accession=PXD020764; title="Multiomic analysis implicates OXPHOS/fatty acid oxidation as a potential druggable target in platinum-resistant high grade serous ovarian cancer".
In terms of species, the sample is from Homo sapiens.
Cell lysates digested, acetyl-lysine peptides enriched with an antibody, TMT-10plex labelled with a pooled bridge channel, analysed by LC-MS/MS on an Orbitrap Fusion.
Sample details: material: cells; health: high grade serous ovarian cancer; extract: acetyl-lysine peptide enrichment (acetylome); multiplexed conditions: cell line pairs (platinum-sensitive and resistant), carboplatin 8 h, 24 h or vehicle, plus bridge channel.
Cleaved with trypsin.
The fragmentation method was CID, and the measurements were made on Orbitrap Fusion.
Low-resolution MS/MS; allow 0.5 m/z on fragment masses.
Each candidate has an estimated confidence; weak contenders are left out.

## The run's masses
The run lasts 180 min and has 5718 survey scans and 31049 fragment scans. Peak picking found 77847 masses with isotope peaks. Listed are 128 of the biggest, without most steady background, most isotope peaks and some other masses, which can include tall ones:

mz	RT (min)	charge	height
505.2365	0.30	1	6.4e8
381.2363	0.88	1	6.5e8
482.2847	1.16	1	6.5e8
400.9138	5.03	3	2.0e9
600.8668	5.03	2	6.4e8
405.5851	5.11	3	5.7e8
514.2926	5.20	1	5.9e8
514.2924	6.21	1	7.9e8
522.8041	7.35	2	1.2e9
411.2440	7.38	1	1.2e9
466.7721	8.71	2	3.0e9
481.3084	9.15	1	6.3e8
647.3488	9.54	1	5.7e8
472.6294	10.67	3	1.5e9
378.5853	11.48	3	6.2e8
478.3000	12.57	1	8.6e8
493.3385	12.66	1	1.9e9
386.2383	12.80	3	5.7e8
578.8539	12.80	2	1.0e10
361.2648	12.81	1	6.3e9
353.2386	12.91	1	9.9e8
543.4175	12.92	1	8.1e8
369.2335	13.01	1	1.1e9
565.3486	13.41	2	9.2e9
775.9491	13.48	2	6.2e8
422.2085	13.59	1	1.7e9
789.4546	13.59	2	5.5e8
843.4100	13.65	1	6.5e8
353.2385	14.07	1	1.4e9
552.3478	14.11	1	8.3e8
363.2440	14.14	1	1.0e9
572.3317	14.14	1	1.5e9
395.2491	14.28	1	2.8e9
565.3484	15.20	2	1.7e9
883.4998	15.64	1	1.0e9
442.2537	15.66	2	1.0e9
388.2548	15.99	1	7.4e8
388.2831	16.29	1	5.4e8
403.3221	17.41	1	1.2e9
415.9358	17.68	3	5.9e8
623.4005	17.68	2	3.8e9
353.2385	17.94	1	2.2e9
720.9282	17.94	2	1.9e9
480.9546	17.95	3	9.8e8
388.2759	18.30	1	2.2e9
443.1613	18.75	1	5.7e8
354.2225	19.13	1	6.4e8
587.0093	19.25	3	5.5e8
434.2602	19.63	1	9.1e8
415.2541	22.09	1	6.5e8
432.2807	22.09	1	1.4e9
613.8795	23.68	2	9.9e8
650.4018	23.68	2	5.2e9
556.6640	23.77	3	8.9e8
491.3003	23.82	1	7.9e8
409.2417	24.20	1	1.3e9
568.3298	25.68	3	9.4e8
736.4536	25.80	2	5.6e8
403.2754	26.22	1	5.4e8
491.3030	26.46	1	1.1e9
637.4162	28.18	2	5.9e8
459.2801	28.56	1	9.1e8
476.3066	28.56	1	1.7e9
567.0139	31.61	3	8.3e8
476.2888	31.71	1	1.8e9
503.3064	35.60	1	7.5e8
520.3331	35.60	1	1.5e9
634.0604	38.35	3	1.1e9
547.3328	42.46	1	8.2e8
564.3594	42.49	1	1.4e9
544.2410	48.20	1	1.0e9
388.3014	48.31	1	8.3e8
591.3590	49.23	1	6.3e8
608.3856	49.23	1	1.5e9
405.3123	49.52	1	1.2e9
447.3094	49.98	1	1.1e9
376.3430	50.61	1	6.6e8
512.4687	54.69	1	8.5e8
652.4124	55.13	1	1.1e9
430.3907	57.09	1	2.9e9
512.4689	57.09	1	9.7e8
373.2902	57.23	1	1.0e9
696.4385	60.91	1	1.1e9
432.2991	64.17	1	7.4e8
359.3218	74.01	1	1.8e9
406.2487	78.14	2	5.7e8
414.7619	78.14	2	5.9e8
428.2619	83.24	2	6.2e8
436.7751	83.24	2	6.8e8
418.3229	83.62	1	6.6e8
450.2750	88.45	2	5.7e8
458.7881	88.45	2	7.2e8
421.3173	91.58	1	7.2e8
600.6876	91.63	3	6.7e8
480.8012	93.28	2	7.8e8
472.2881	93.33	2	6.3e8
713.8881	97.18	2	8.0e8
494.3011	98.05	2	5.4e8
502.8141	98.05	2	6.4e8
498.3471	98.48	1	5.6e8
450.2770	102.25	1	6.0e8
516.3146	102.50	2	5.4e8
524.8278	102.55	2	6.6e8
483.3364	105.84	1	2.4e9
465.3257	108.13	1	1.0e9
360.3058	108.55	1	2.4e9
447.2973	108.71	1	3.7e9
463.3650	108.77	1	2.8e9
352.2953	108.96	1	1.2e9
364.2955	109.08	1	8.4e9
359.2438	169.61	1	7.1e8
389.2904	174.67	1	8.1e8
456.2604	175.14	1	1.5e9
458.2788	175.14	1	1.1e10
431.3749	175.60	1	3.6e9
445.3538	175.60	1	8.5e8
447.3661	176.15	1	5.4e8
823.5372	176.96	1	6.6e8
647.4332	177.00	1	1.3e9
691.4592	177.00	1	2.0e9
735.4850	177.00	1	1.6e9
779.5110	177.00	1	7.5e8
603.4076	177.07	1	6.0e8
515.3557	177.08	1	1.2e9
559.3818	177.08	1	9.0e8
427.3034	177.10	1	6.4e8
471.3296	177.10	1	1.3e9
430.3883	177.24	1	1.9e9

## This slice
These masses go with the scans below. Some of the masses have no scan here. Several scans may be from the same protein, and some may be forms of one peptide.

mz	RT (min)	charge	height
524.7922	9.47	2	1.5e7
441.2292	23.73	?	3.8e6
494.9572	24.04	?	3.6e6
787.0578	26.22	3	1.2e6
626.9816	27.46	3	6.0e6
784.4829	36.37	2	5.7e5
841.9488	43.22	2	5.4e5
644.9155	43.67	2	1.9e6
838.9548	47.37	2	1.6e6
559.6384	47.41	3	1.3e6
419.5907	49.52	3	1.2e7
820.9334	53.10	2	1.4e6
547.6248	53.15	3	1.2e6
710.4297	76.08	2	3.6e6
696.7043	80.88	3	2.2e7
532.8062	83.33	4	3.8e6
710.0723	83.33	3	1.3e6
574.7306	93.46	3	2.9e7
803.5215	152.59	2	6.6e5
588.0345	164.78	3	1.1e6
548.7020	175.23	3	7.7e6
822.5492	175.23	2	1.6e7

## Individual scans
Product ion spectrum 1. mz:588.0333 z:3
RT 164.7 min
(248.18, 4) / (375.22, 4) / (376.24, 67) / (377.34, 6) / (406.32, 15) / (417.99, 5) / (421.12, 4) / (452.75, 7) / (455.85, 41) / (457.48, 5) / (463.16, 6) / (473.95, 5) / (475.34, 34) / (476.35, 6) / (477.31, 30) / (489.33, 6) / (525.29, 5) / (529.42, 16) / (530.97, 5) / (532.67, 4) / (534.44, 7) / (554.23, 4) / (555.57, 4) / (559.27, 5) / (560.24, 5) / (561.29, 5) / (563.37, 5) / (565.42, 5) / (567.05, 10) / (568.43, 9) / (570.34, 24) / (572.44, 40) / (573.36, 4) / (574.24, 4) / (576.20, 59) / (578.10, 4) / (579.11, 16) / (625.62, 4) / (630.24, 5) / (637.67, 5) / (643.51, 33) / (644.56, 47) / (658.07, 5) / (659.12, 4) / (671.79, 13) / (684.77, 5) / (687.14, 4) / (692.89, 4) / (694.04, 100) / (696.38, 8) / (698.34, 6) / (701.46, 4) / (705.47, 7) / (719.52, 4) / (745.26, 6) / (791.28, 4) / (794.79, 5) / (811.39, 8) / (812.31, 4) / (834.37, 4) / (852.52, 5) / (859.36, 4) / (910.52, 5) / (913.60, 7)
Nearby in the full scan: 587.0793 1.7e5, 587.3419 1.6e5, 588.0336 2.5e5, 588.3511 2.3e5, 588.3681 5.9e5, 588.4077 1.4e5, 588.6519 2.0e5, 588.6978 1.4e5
Identified fragments: y1+ = 376.24; y1+ isotope = 377.34; b7++ = 406.32; b8++ = 455.85; y2+ = 477.31; b9++ = 529.42; b11++ = 643.51; y10-H2O++ = 644.56; b12++ = 694.04; b6+ = 698.34; y4+ = 705.47; b7+ = 811.39; b7+ isotope = 812.31; y5+ = 852.52; b8+ = 910.52
Peptide call: [+229.1629]-GAVGALLVFDLTK[+229.1629] (confidence 99%)

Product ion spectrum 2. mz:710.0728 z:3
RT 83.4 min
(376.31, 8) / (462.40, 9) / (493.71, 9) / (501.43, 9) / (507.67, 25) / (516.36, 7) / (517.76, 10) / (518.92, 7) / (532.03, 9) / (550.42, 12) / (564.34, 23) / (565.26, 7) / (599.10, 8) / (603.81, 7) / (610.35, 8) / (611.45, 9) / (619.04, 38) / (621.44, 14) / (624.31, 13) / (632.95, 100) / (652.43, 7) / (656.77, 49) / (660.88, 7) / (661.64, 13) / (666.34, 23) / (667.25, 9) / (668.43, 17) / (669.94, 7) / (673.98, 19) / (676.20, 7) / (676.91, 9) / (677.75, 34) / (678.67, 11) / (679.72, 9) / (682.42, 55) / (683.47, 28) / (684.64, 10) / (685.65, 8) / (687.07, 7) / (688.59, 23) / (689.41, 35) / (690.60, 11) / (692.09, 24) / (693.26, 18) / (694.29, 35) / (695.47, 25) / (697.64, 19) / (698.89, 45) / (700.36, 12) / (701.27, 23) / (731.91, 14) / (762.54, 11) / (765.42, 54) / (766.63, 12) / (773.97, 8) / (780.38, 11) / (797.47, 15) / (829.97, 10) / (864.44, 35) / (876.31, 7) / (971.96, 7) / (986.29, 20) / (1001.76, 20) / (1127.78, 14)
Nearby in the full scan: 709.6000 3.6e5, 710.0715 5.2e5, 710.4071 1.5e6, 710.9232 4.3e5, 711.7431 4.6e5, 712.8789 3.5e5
Identified fragments: y8++ or y12+++ = 501.43; b7++ = 564.34; b3-NH3+ = 610.35; b8++ = 632.95; y5+ = 666.34; y5+ isotope = 667.25; b9++ = 682.42; b10++ = 731.91; y6+ = 765.42; y7+ = 864.44; b7+ = 1127.78
Peptide call: [+229.1629]-RQLLNC[+57.0215]LHVVTLYNR (confidence 90%)

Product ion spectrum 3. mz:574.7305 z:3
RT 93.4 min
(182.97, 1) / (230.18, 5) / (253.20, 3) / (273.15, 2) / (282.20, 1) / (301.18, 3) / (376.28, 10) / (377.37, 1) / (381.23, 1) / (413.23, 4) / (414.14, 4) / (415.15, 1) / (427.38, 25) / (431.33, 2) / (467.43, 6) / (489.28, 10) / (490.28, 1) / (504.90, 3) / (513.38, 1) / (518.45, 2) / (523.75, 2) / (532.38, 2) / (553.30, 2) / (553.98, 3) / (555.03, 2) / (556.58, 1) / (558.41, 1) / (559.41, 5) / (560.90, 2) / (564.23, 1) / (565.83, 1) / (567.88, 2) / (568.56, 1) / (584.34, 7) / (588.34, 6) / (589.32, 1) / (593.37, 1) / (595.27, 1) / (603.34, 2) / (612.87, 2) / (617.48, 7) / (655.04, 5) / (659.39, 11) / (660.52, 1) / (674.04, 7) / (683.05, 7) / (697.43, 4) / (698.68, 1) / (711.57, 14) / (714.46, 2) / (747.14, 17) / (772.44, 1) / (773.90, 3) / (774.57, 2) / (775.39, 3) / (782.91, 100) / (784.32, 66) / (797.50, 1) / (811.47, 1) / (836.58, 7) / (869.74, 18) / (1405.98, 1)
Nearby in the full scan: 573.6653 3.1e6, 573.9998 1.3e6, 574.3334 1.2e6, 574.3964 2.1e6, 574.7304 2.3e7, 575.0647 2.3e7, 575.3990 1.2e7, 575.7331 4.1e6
Identified fragments: b1+ = 301.18; y1+ = 376.28; y1+ isotope = 377.37; b2+ = 414.14; b2+ isotope = 415.15; b5++ = 427.38; y2+ = 489.28; y2+ isotope = 490.28; y8-H2O++ = 560.90; b3+ = 584.34; y3+ = 588.34; y3+ isotope = 589.32; b9++ = 617.48; y9++ = 655.04; y4+ = 659.39; y4+ isotope = 660.52; b10++ = 674.04; b4+ = 697.43; y10++ = 711.57; b5-NH3+ = 836.58; y6+ = 869.74
Peptide call: [+229.1629]-AIK[+42.0106]LRPIAVIK[+229.1629] (confidence 99%)

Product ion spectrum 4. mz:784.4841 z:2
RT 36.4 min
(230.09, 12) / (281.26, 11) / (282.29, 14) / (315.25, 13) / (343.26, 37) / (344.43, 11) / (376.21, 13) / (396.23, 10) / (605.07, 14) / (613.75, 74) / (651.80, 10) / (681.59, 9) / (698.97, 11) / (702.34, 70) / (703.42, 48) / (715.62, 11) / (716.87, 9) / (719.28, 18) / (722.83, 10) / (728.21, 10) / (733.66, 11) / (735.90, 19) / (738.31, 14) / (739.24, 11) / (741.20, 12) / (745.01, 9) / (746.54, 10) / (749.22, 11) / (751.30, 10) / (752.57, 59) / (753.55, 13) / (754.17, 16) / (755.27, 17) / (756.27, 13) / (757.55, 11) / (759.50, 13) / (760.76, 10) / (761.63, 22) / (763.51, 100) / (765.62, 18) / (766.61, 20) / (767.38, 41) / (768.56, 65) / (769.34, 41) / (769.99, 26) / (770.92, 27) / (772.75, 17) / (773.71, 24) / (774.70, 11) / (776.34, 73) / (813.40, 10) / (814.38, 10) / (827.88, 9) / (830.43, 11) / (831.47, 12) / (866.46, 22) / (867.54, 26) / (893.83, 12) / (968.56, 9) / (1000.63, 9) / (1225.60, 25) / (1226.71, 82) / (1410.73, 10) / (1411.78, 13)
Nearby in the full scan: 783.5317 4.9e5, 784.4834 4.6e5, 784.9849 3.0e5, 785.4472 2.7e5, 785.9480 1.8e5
Identified fragments: a1+ = 315.25; b1+ = 343.26; y1+ = 376.21; y8++ = 613.75; y4+ = 702.34; b4+ = 738.31; p-NH3++ = 776.34; y5-NH3+ = 813.40; y5+ = 830.43; b5+ = 866.46; y6+ = 1000.63; y8+ = 1225.60
Peptide call: [+229.1629]-LPQK[+42.0106]QPQTK[+229.1629] (confidence 98%)

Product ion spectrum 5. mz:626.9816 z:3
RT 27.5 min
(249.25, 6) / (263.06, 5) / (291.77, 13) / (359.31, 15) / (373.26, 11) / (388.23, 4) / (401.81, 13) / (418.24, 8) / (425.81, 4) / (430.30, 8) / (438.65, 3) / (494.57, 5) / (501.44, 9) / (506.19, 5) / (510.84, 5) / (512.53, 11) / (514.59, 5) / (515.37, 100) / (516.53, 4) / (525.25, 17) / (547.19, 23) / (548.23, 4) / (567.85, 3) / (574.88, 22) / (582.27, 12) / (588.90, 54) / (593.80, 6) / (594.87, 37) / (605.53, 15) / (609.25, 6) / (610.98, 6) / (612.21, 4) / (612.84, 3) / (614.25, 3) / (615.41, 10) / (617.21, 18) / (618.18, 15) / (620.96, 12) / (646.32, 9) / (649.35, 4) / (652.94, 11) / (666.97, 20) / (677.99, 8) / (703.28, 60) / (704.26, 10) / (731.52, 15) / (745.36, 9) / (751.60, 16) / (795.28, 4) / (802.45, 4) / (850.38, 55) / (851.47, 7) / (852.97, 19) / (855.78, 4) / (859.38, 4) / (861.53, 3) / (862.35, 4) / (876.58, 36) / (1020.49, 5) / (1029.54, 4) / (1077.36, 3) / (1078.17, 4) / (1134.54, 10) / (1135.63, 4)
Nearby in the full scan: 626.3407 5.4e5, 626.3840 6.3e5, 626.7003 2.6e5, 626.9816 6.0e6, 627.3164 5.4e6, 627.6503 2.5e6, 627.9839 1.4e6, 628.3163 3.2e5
Identified fragments: b4++ = 291.77; b5++ = 373.26; b2+ = 388.23; b6++ = 401.81; y3+ = 418.24; y7++ = 425.81; b7++ = 430.30; b8-H2O++ = 506.19; y8++ = 510.84; b8++ = 515.37; b3+ = 525.25; y4+ = 547.19; y4+ isotope = 548.23; y10++ = 567.85; b4+ = 582.27; b9++ = 588.90; b10++ = 617.21; p-H2O+++ = 620.96; y5+ = 646.32; y11++ = 649.35; b11++ = 666.97; y12++ = 677.99; y6+ = 703.28; y6+ isotope = 704.26; b12++ = 731.52; b5+ = 745.36; b13++ = 795.28; b6+ = 802.45; y7+ = 850.38; y7+ isotope = 851.47; b14++ = 852.97; b7+ = 859.38; y8+ = 1020.49; b8+ = 1029.54; y9+ = 1077.36; y10+ = 1134.54; y10+ isotope = 1135.63
Peptide call: [+229.1629]-ASHGYGGK[+42.0106]FGVEQDR (confidence 99%)

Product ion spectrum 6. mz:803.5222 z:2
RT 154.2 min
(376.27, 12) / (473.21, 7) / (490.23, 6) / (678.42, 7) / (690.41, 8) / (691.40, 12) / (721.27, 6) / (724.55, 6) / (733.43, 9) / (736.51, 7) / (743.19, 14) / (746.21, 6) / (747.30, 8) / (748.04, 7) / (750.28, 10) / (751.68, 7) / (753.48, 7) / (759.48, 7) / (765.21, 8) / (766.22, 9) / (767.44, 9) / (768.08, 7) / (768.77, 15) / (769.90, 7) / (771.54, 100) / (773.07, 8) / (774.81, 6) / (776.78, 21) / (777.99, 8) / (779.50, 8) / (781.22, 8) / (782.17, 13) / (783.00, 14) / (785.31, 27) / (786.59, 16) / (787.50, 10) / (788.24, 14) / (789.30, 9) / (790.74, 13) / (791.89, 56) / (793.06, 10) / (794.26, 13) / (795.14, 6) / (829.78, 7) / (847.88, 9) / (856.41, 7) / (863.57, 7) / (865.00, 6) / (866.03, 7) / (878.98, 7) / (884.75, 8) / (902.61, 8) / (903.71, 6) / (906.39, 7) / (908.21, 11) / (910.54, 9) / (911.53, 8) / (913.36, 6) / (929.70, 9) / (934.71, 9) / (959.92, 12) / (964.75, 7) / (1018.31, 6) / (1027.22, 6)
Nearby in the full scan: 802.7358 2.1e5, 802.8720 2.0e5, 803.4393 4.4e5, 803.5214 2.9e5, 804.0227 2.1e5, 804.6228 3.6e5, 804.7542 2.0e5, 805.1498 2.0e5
Identified fragments: y1+ = 376.27; y2-NH3+ = 473.21; y2+ = 490.23; b5+ = 743.19; y4+ = 750.28; p-H2O++ = 794.26; b6+ = 856.41
Peptide call: [+229.1629]-TISVILFLNK[+229.1629] (confidence 90%)

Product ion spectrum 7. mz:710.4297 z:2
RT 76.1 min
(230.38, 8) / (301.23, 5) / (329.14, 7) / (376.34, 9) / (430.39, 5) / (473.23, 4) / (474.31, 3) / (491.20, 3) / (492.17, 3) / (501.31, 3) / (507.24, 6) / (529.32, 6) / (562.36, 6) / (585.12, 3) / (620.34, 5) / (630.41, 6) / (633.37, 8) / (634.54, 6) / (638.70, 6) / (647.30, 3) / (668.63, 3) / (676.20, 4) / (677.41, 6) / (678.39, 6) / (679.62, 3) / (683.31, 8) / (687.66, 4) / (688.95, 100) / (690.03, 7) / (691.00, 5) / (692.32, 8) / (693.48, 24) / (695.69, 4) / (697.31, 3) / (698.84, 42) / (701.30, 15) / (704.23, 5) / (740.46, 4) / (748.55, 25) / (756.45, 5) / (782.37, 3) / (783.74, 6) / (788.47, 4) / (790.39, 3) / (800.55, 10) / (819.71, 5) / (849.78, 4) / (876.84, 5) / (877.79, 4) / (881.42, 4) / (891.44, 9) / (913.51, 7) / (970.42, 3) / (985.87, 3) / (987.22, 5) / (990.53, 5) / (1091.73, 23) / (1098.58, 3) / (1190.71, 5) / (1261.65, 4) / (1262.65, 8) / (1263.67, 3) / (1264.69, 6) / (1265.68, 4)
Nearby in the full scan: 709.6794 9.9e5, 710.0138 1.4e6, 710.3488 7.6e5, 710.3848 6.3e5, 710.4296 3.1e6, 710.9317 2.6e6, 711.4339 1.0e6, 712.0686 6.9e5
Identified fragments: a1+ = 301.23; b1+ = 329.14; b2+ = 430.39; a3+ = 501.31; y4+ = 507.24; b3+ = 529.32; y5+ = 620.34; b4+ = 630.41; p-H2O++ = 701.30; b5-H2O+ = 782.37; y6+ = 790.39; b5+ = 800.55; y7+ = 891.44; b6+ = 913.51; y8+ = 990.53; y9+ = 1091.73; b8+ = 1098.58
Peptide call: [+229.1629]-VTVTK[+42.0106]LGQFR (confidence 99%)

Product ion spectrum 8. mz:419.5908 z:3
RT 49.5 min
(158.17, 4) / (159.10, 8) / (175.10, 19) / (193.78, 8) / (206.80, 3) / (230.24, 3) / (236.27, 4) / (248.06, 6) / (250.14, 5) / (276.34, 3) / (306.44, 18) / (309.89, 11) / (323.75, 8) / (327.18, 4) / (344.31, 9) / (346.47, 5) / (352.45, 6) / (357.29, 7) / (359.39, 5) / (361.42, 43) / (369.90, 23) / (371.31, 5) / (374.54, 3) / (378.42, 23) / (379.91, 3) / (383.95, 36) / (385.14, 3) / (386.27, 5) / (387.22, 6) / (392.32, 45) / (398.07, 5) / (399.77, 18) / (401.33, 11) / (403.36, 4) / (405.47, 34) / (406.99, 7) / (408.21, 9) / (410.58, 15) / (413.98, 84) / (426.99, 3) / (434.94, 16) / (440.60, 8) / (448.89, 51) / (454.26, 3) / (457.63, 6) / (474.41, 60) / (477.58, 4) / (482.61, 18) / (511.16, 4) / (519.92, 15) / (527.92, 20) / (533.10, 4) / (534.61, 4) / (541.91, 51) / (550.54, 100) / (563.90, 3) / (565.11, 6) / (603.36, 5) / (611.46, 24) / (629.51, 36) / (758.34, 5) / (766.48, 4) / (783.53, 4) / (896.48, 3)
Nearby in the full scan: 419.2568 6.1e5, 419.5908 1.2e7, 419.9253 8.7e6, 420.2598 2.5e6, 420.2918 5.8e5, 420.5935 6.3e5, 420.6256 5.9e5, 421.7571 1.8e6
Identified fragments: y1-NH3+ = 158.17; immonium W = 159.10; y1+ = 175.10; b1++ = 193.78; y4++ = 306.44; y2-NH3+ = 344.31; y2+ = 361.42; y5++ = 379.91; b1+ = 386.27; b4++ = 392.32; p-H2O+++ = 413.98; b5++ = 448.89; y3+ = 474.41; b6++ = 541.91; y4+ = 611.46; b3-NH3+ = 629.51; b4+ = 783.53
Peptide call: [+229.1629]-RIFHLWR (confidence 99%)

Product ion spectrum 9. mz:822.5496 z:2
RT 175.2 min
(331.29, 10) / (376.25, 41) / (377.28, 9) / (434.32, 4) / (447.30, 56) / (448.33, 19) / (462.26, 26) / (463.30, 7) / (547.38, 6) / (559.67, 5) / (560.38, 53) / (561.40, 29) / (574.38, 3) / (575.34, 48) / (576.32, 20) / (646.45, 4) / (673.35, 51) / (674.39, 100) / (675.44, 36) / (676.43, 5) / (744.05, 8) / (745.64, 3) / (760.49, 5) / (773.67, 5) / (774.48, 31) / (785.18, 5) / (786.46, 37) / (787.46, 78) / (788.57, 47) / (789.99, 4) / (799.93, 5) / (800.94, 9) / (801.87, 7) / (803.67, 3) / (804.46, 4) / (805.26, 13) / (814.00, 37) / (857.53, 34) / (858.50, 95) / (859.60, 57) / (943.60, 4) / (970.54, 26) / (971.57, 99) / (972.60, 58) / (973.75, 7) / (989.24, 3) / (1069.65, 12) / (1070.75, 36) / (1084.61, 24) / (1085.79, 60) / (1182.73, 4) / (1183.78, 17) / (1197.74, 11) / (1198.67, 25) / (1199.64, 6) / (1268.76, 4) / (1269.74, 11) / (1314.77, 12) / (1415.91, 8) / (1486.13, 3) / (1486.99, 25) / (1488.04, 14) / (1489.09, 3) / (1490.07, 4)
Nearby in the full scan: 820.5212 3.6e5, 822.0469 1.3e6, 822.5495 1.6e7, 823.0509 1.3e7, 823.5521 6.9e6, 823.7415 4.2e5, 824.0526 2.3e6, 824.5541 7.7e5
Identified fragments: b1+ = 331.29; y1+ = 376.25; y1+ isotope = 377.28; a2+ = 434.32; y2+ = 447.30; y2+ isotope = 448.33; b2+ = 462.26; b2+ isotope = 463.30; a3+ = 547.38; y3+ = 560.38; b3+ = 575.34; b3+ isotope = 576.32; a4+ = 646.45; y4+ = 673.35; b4+ = 674.39; b4+ isotope = 675.44; y5+ = 786.46; b5+ = 787.46; b5+ isotope = 788.57; p-H2O++ = 814.00; y6+ = 857.53; b6+ = 858.50; b6+ isotope = 859.60; a7+ = 943.60; y7+ = 970.54; b7+ = 971.57; b7+ isotope = 972.60; y8+ = 1069.65; b8+ = 1084.61; y9+ = 1182.73; b9+ = 1197.74; b10+ = 1268.76
Peptide call: [+229.1629]-TMLVLALLLAK[+229.1629] (confidence 99%)

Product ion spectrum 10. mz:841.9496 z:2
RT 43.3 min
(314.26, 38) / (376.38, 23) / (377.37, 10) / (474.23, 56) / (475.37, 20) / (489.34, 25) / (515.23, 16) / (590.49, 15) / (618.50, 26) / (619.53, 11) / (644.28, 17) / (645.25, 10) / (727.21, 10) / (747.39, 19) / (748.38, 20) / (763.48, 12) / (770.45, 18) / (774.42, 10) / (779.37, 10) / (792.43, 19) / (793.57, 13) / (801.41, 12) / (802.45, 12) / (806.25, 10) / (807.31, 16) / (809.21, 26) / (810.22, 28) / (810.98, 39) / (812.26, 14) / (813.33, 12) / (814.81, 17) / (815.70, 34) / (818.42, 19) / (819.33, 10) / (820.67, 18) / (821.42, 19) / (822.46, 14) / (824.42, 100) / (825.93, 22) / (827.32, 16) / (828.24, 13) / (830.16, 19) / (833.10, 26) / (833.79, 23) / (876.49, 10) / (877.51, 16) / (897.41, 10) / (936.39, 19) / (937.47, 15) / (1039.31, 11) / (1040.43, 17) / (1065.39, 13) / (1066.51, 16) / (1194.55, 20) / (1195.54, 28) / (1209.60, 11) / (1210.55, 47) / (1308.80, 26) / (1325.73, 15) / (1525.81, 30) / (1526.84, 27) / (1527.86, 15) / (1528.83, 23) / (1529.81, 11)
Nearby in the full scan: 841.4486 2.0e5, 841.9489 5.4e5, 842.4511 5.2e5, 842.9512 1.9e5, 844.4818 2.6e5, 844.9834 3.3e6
Identified fragments: y1+ = 376.38; b2+ = 474.23; b2+ isotope = 475.37; y2+ = 489.34; y3+ = 618.50; y3+ isotope = 619.53; b3+ = 644.28; y4+ = 747.39; b4+ = 807.31; p-H2O++ = 833.10; y5+ = 876.49; b5+ = 936.39; b6+ = 1065.39; b7+ = 1194.55; y7+ = 1209.60
Peptide call: [+229.1629]-EDK[+42.0106]YEEEIK[+229.1629] (confidence 99%)

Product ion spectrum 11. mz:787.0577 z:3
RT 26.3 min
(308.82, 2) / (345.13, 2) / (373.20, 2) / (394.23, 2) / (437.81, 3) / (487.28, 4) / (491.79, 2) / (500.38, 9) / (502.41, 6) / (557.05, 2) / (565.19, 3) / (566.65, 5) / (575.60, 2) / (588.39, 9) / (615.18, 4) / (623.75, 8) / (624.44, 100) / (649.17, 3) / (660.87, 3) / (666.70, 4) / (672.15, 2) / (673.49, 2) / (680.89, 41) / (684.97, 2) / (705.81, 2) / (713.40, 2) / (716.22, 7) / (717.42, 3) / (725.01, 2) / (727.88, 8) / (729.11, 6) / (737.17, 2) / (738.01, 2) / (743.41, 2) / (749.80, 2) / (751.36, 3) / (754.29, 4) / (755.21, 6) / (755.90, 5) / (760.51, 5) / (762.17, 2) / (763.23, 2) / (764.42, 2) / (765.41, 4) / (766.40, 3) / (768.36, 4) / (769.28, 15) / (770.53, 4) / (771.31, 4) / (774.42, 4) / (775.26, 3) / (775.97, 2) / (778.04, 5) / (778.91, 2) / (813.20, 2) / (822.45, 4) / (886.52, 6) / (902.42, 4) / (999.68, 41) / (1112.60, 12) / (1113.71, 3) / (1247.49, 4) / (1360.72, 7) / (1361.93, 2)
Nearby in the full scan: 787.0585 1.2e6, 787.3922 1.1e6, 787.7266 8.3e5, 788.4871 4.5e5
Identified fragments: b5++ = 437.81; y9++ = 500.38; b6++ = 502.41; y5+ = 588.39; b8++ = 624.44; b9++ = 680.89; y13++ = 743.41; b12++ = 822.45; b13++ = 886.52; y8+ = 902.42; y9+ = 999.68; y10+ = 1112.60; y10+ isotope = 1113.71; b8+ = 1247.49; b9+ = 1360.72
Peptide call: [+229.1629]-RTEEEEEDLPDAQTAAK[+42.0106]R (confidence 99%)

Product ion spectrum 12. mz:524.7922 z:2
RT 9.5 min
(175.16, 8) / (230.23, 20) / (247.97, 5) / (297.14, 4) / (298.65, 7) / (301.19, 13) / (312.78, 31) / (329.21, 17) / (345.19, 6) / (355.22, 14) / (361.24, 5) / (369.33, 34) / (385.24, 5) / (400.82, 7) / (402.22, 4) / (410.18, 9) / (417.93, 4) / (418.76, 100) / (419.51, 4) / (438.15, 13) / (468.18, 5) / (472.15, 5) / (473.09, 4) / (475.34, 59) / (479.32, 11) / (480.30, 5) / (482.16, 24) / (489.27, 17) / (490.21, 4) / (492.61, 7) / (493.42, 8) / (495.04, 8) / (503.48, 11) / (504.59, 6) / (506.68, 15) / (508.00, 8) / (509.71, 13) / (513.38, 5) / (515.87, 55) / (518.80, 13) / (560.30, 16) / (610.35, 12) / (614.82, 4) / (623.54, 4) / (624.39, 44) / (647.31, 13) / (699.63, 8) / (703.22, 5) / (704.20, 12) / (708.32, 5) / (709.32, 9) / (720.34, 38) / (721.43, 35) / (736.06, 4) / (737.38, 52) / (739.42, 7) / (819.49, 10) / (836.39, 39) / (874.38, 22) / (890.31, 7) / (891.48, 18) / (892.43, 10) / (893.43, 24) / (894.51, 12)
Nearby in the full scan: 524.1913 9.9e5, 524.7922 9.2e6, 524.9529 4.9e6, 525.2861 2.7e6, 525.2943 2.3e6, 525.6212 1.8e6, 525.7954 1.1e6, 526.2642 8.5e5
Identified fragments: y1+ = 175.16; a1+ = 301.19; b1+ = 329.21; y2+ = 345.19; y3-NH3+ = 385.24; y3+ = 402.22; b2+ or y4+ = 489.27; p-H2O++ = 515.87; b3+ or y5+ = 560.30; b4+ = 647.31; y6-NH3+ = 703.22; b5+ = 704.20; y6+ = 720.34; b6+ = 874.38
Peptide call: [+229.1629]-VC[+57.0215]ASGK[+42.0106]R (confidence 98%)

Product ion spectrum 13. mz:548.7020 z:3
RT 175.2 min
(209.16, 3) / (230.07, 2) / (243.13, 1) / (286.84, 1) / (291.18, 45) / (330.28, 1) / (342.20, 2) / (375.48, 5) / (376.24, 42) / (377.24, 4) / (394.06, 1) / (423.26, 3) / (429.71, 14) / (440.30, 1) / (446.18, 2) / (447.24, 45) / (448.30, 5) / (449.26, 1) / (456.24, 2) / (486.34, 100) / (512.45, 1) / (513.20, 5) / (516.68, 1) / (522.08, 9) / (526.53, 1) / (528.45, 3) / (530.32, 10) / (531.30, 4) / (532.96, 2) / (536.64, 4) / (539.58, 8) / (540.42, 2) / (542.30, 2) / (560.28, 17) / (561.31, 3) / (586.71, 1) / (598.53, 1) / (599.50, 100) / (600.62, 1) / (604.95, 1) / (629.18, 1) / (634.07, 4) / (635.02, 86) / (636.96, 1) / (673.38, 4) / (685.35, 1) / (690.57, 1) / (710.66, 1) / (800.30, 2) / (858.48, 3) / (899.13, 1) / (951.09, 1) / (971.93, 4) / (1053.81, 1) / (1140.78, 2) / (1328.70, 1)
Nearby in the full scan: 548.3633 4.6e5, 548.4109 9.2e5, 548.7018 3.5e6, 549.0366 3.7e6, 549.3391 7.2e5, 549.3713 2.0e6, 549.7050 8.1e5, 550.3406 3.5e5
The same neutral mass as scan 9, at another charge and at about the same time. Recurring here: that scan's b6+, y1+, y2+, y3+ and y4+.
Identified fragments: y1+ = 376.24; y1+ isotope = 377.24; b6++ or y6++ = 429.71; y2+ = 447.24; y2+ isotope = 448.30; b7++ or y7++ = 486.34; y3+ = 560.28; y3+ isotope = 561.31; b9++ = 599.50; b10++ = 635.02; y4+ = 673.38; b6+ = 858.48
Peptide call: [+229.1629]-TMLVLALLLAK[+229.1629] (confidence 90%)

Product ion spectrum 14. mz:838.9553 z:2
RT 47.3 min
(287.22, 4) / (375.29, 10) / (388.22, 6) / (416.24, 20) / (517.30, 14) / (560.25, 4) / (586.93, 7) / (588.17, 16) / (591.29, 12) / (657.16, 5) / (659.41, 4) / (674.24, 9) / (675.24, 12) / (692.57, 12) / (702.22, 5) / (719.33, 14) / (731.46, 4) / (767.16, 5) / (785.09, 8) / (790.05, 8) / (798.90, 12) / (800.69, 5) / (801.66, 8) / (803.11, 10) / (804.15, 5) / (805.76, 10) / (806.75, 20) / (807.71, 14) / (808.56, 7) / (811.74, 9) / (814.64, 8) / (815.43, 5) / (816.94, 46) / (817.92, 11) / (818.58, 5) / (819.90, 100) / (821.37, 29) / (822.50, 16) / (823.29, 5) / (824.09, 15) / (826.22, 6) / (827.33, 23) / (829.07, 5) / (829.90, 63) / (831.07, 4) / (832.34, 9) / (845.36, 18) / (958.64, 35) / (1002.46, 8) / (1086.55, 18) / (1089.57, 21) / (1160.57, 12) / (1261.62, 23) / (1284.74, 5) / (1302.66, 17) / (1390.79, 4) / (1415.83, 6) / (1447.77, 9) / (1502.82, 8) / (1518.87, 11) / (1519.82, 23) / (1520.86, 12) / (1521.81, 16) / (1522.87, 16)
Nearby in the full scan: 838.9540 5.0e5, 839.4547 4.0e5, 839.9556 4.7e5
Identified fragments: b1+ = 287.22; y3+ = 375.29; a2+ = 388.22; b2+ = 416.24; b3+ = 517.30; a4+ = 560.25; b4+ = 588.17; y5+ = 591.29; b5-H2O+ = 657.16; b5+ = 675.24; y6-NH3+ = 702.22; y6+ = 719.33; b6-H2O+ = 827.33; p-H2O++ = 829.90; y7+ = 832.34; b6+ = 845.36; b7+ = 958.64; y8+ = 1002.46; b8+ = 1086.55; y9+ = 1089.57; y10+ = 1160.57; y11+ = 1261.62; b10-H2O+ = 1284.74; b10+ = 1302.66; y12+ = 1390.79; b11+ = 1415.83; b12+ = 1502.82
Peptide call: [+229.1629]-GETASK[+42.0106]LQSEISR (confidence 99%)

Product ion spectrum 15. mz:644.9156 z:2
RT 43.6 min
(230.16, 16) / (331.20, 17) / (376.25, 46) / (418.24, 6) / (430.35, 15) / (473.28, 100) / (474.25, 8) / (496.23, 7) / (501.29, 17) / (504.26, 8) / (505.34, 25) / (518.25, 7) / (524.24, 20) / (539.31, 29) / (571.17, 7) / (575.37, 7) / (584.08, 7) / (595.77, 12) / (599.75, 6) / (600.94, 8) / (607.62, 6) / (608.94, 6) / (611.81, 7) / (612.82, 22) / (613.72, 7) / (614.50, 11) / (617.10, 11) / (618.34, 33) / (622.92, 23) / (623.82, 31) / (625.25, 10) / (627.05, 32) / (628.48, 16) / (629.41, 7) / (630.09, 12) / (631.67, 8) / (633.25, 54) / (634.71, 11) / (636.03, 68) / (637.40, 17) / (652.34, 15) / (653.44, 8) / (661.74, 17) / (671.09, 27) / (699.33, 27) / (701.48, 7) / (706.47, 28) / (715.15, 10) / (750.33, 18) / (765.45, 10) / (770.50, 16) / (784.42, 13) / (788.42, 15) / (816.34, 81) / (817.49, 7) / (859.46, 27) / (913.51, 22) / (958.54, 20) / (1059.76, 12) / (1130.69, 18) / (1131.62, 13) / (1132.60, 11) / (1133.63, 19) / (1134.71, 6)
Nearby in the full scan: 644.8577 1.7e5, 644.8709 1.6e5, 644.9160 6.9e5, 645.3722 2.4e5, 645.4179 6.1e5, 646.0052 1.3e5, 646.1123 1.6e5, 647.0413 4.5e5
Identified fragments: b1+ = 331.20; y1+ = 376.25; b2+ or y5++ = 430.35; a3+ = 473.28; b3+ = 501.29; y2+ = 505.34; y3+ = 618.34; p-H2O++ = 636.03; y4-H2O+ = 770.50; b5+ = 784.42; y4+ = 788.42; y5+ = 859.46; b6+ = 913.51; y6+ = 958.54
Peptide call: [+229.1629]-TVAK[+42.0106]LEK[+229.1629] (confidence 99%)

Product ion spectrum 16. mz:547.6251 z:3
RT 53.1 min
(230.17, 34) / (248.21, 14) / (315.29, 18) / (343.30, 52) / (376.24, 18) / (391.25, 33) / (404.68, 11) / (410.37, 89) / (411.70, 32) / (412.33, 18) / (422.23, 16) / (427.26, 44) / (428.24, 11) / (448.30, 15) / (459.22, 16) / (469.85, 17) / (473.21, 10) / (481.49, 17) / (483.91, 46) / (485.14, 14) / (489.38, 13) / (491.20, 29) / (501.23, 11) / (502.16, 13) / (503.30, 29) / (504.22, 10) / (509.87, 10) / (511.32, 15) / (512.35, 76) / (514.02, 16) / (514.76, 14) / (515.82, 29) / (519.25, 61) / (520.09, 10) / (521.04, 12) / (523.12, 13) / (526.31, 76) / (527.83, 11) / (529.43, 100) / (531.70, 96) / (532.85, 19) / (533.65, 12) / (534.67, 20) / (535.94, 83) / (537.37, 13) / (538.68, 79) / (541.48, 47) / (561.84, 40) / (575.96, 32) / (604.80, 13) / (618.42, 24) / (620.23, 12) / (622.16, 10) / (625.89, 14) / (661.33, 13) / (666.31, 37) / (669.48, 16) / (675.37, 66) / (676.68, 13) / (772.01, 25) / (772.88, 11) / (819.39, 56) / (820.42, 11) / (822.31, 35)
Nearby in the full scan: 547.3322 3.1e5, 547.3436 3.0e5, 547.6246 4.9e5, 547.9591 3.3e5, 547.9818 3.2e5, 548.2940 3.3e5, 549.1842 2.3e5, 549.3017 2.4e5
Identified fragments: y3+ = 391.25; b6++ = 410.37; y7++ = 411.70; b7++ = 483.91; y4-H2O+ = 501.23; b8++ = 512.35; y4+ = 519.25; y4+ isotope = 520.09; b9++ = 561.84; y5+ or y11-H2O++ = 618.42; b10++ = 625.89; b11++ = 669.48; y6+ = 675.37; b6+ = 819.39; b6+ isotope = 820.42; y7+ = 822.31
Peptide call: [+229.1629]-TGFGGK[+42.0106]FGVQSER (confidence 99%)

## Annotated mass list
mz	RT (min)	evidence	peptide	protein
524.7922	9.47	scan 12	[+229.1629]-VC[+57.0215]ASGK[+42.0106]R	PPP2R2A
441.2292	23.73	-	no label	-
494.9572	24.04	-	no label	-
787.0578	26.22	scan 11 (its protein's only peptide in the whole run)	[+229.1629]-RTEEEEEDLPDAQTAAK[+42.0106]R	RGS10 (rests on one peptide)
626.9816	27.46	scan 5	[+229.1629]-ASHGYGGK[+42.0106]FGVEQDR	CTTN
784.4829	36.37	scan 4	[+229.1629]-LPQK[+42.0106]QPQTK[+229.1629]	XRCC1
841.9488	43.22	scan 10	[+229.1629]-EDK[+42.0106]YEEEIK[+229.1629]	TPM4 (or a close relative)
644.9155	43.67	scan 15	[+229.1629]-TVAK[+42.0106]LEK[+229.1629]	TPM4
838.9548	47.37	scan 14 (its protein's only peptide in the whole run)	[+229.1629]-GETASK[+42.0106]LQSEISR	TASOR2 (rests on one peptide)
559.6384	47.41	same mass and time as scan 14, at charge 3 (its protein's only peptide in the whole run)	[+229.1629]-GETASK[+42.0106]LQSEISR	TASOR2 (rests on one peptide)
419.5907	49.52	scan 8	[+229.1629]-RIFHLWR	MYO1B
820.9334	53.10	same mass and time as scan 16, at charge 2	[+229.1629]-TGFGGK[+42.0106]FGVQSER	CTTN
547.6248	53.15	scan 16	[+229.1629]-TGFGGK[+42.0106]FGVQSER	CTTN
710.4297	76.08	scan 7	[+229.1629]-VTVTK[+42.0106]LGQFR	XRCC1
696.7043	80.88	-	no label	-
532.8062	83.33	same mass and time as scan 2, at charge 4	[+229.1629]-RQLLNC[+57.0215]LHVVTLYNR	PYGB
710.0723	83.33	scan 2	[+229.1629]-RQLLNC[+57.0215]LHVVTLYNR	PYGB
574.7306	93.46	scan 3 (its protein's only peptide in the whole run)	[+229.1629]-AIK[+42.0106]LRPIAVIK[+229.1629]	RTCB (rests on one peptide)
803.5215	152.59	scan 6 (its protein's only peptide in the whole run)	[+229.1629]-TISVILFLNK[+229.1629]	GNAS (rests on one peptide)
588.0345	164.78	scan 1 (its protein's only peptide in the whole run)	[+229.1629]-GAVGALLVFDLTK[+229.1629]	RAB25 (rests on one peptide)
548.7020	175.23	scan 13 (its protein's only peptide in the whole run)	[+229.1629]-TMLVLALLLAK[+229.1629]	BID (rests on one peptide)
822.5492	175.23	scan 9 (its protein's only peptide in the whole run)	[+229.1629]-TMLVLALLLAK[+229.1629]	BID (rests on one peptide)

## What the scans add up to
- Scans 4 and 7: 2 peptides of DNA repair protein XRCC1 (XRCC1, P18887). These scans cover residues 165-174 and 428-436 of its 633 residues.
- Scans 5 and 16: 2 peptides of Src substrate cortactin (CTTN, Q14247). These scans cover residues 80-94 and 267-279 of its 550 residues.
- Scans 10 and 15: 2 peptides of Tropomyosin alpha-4 chain (TPM4, P67936). These scans cover residues 182-190 and 209-215 of its 248 residues. 1 of the peptides could also come from a close relative.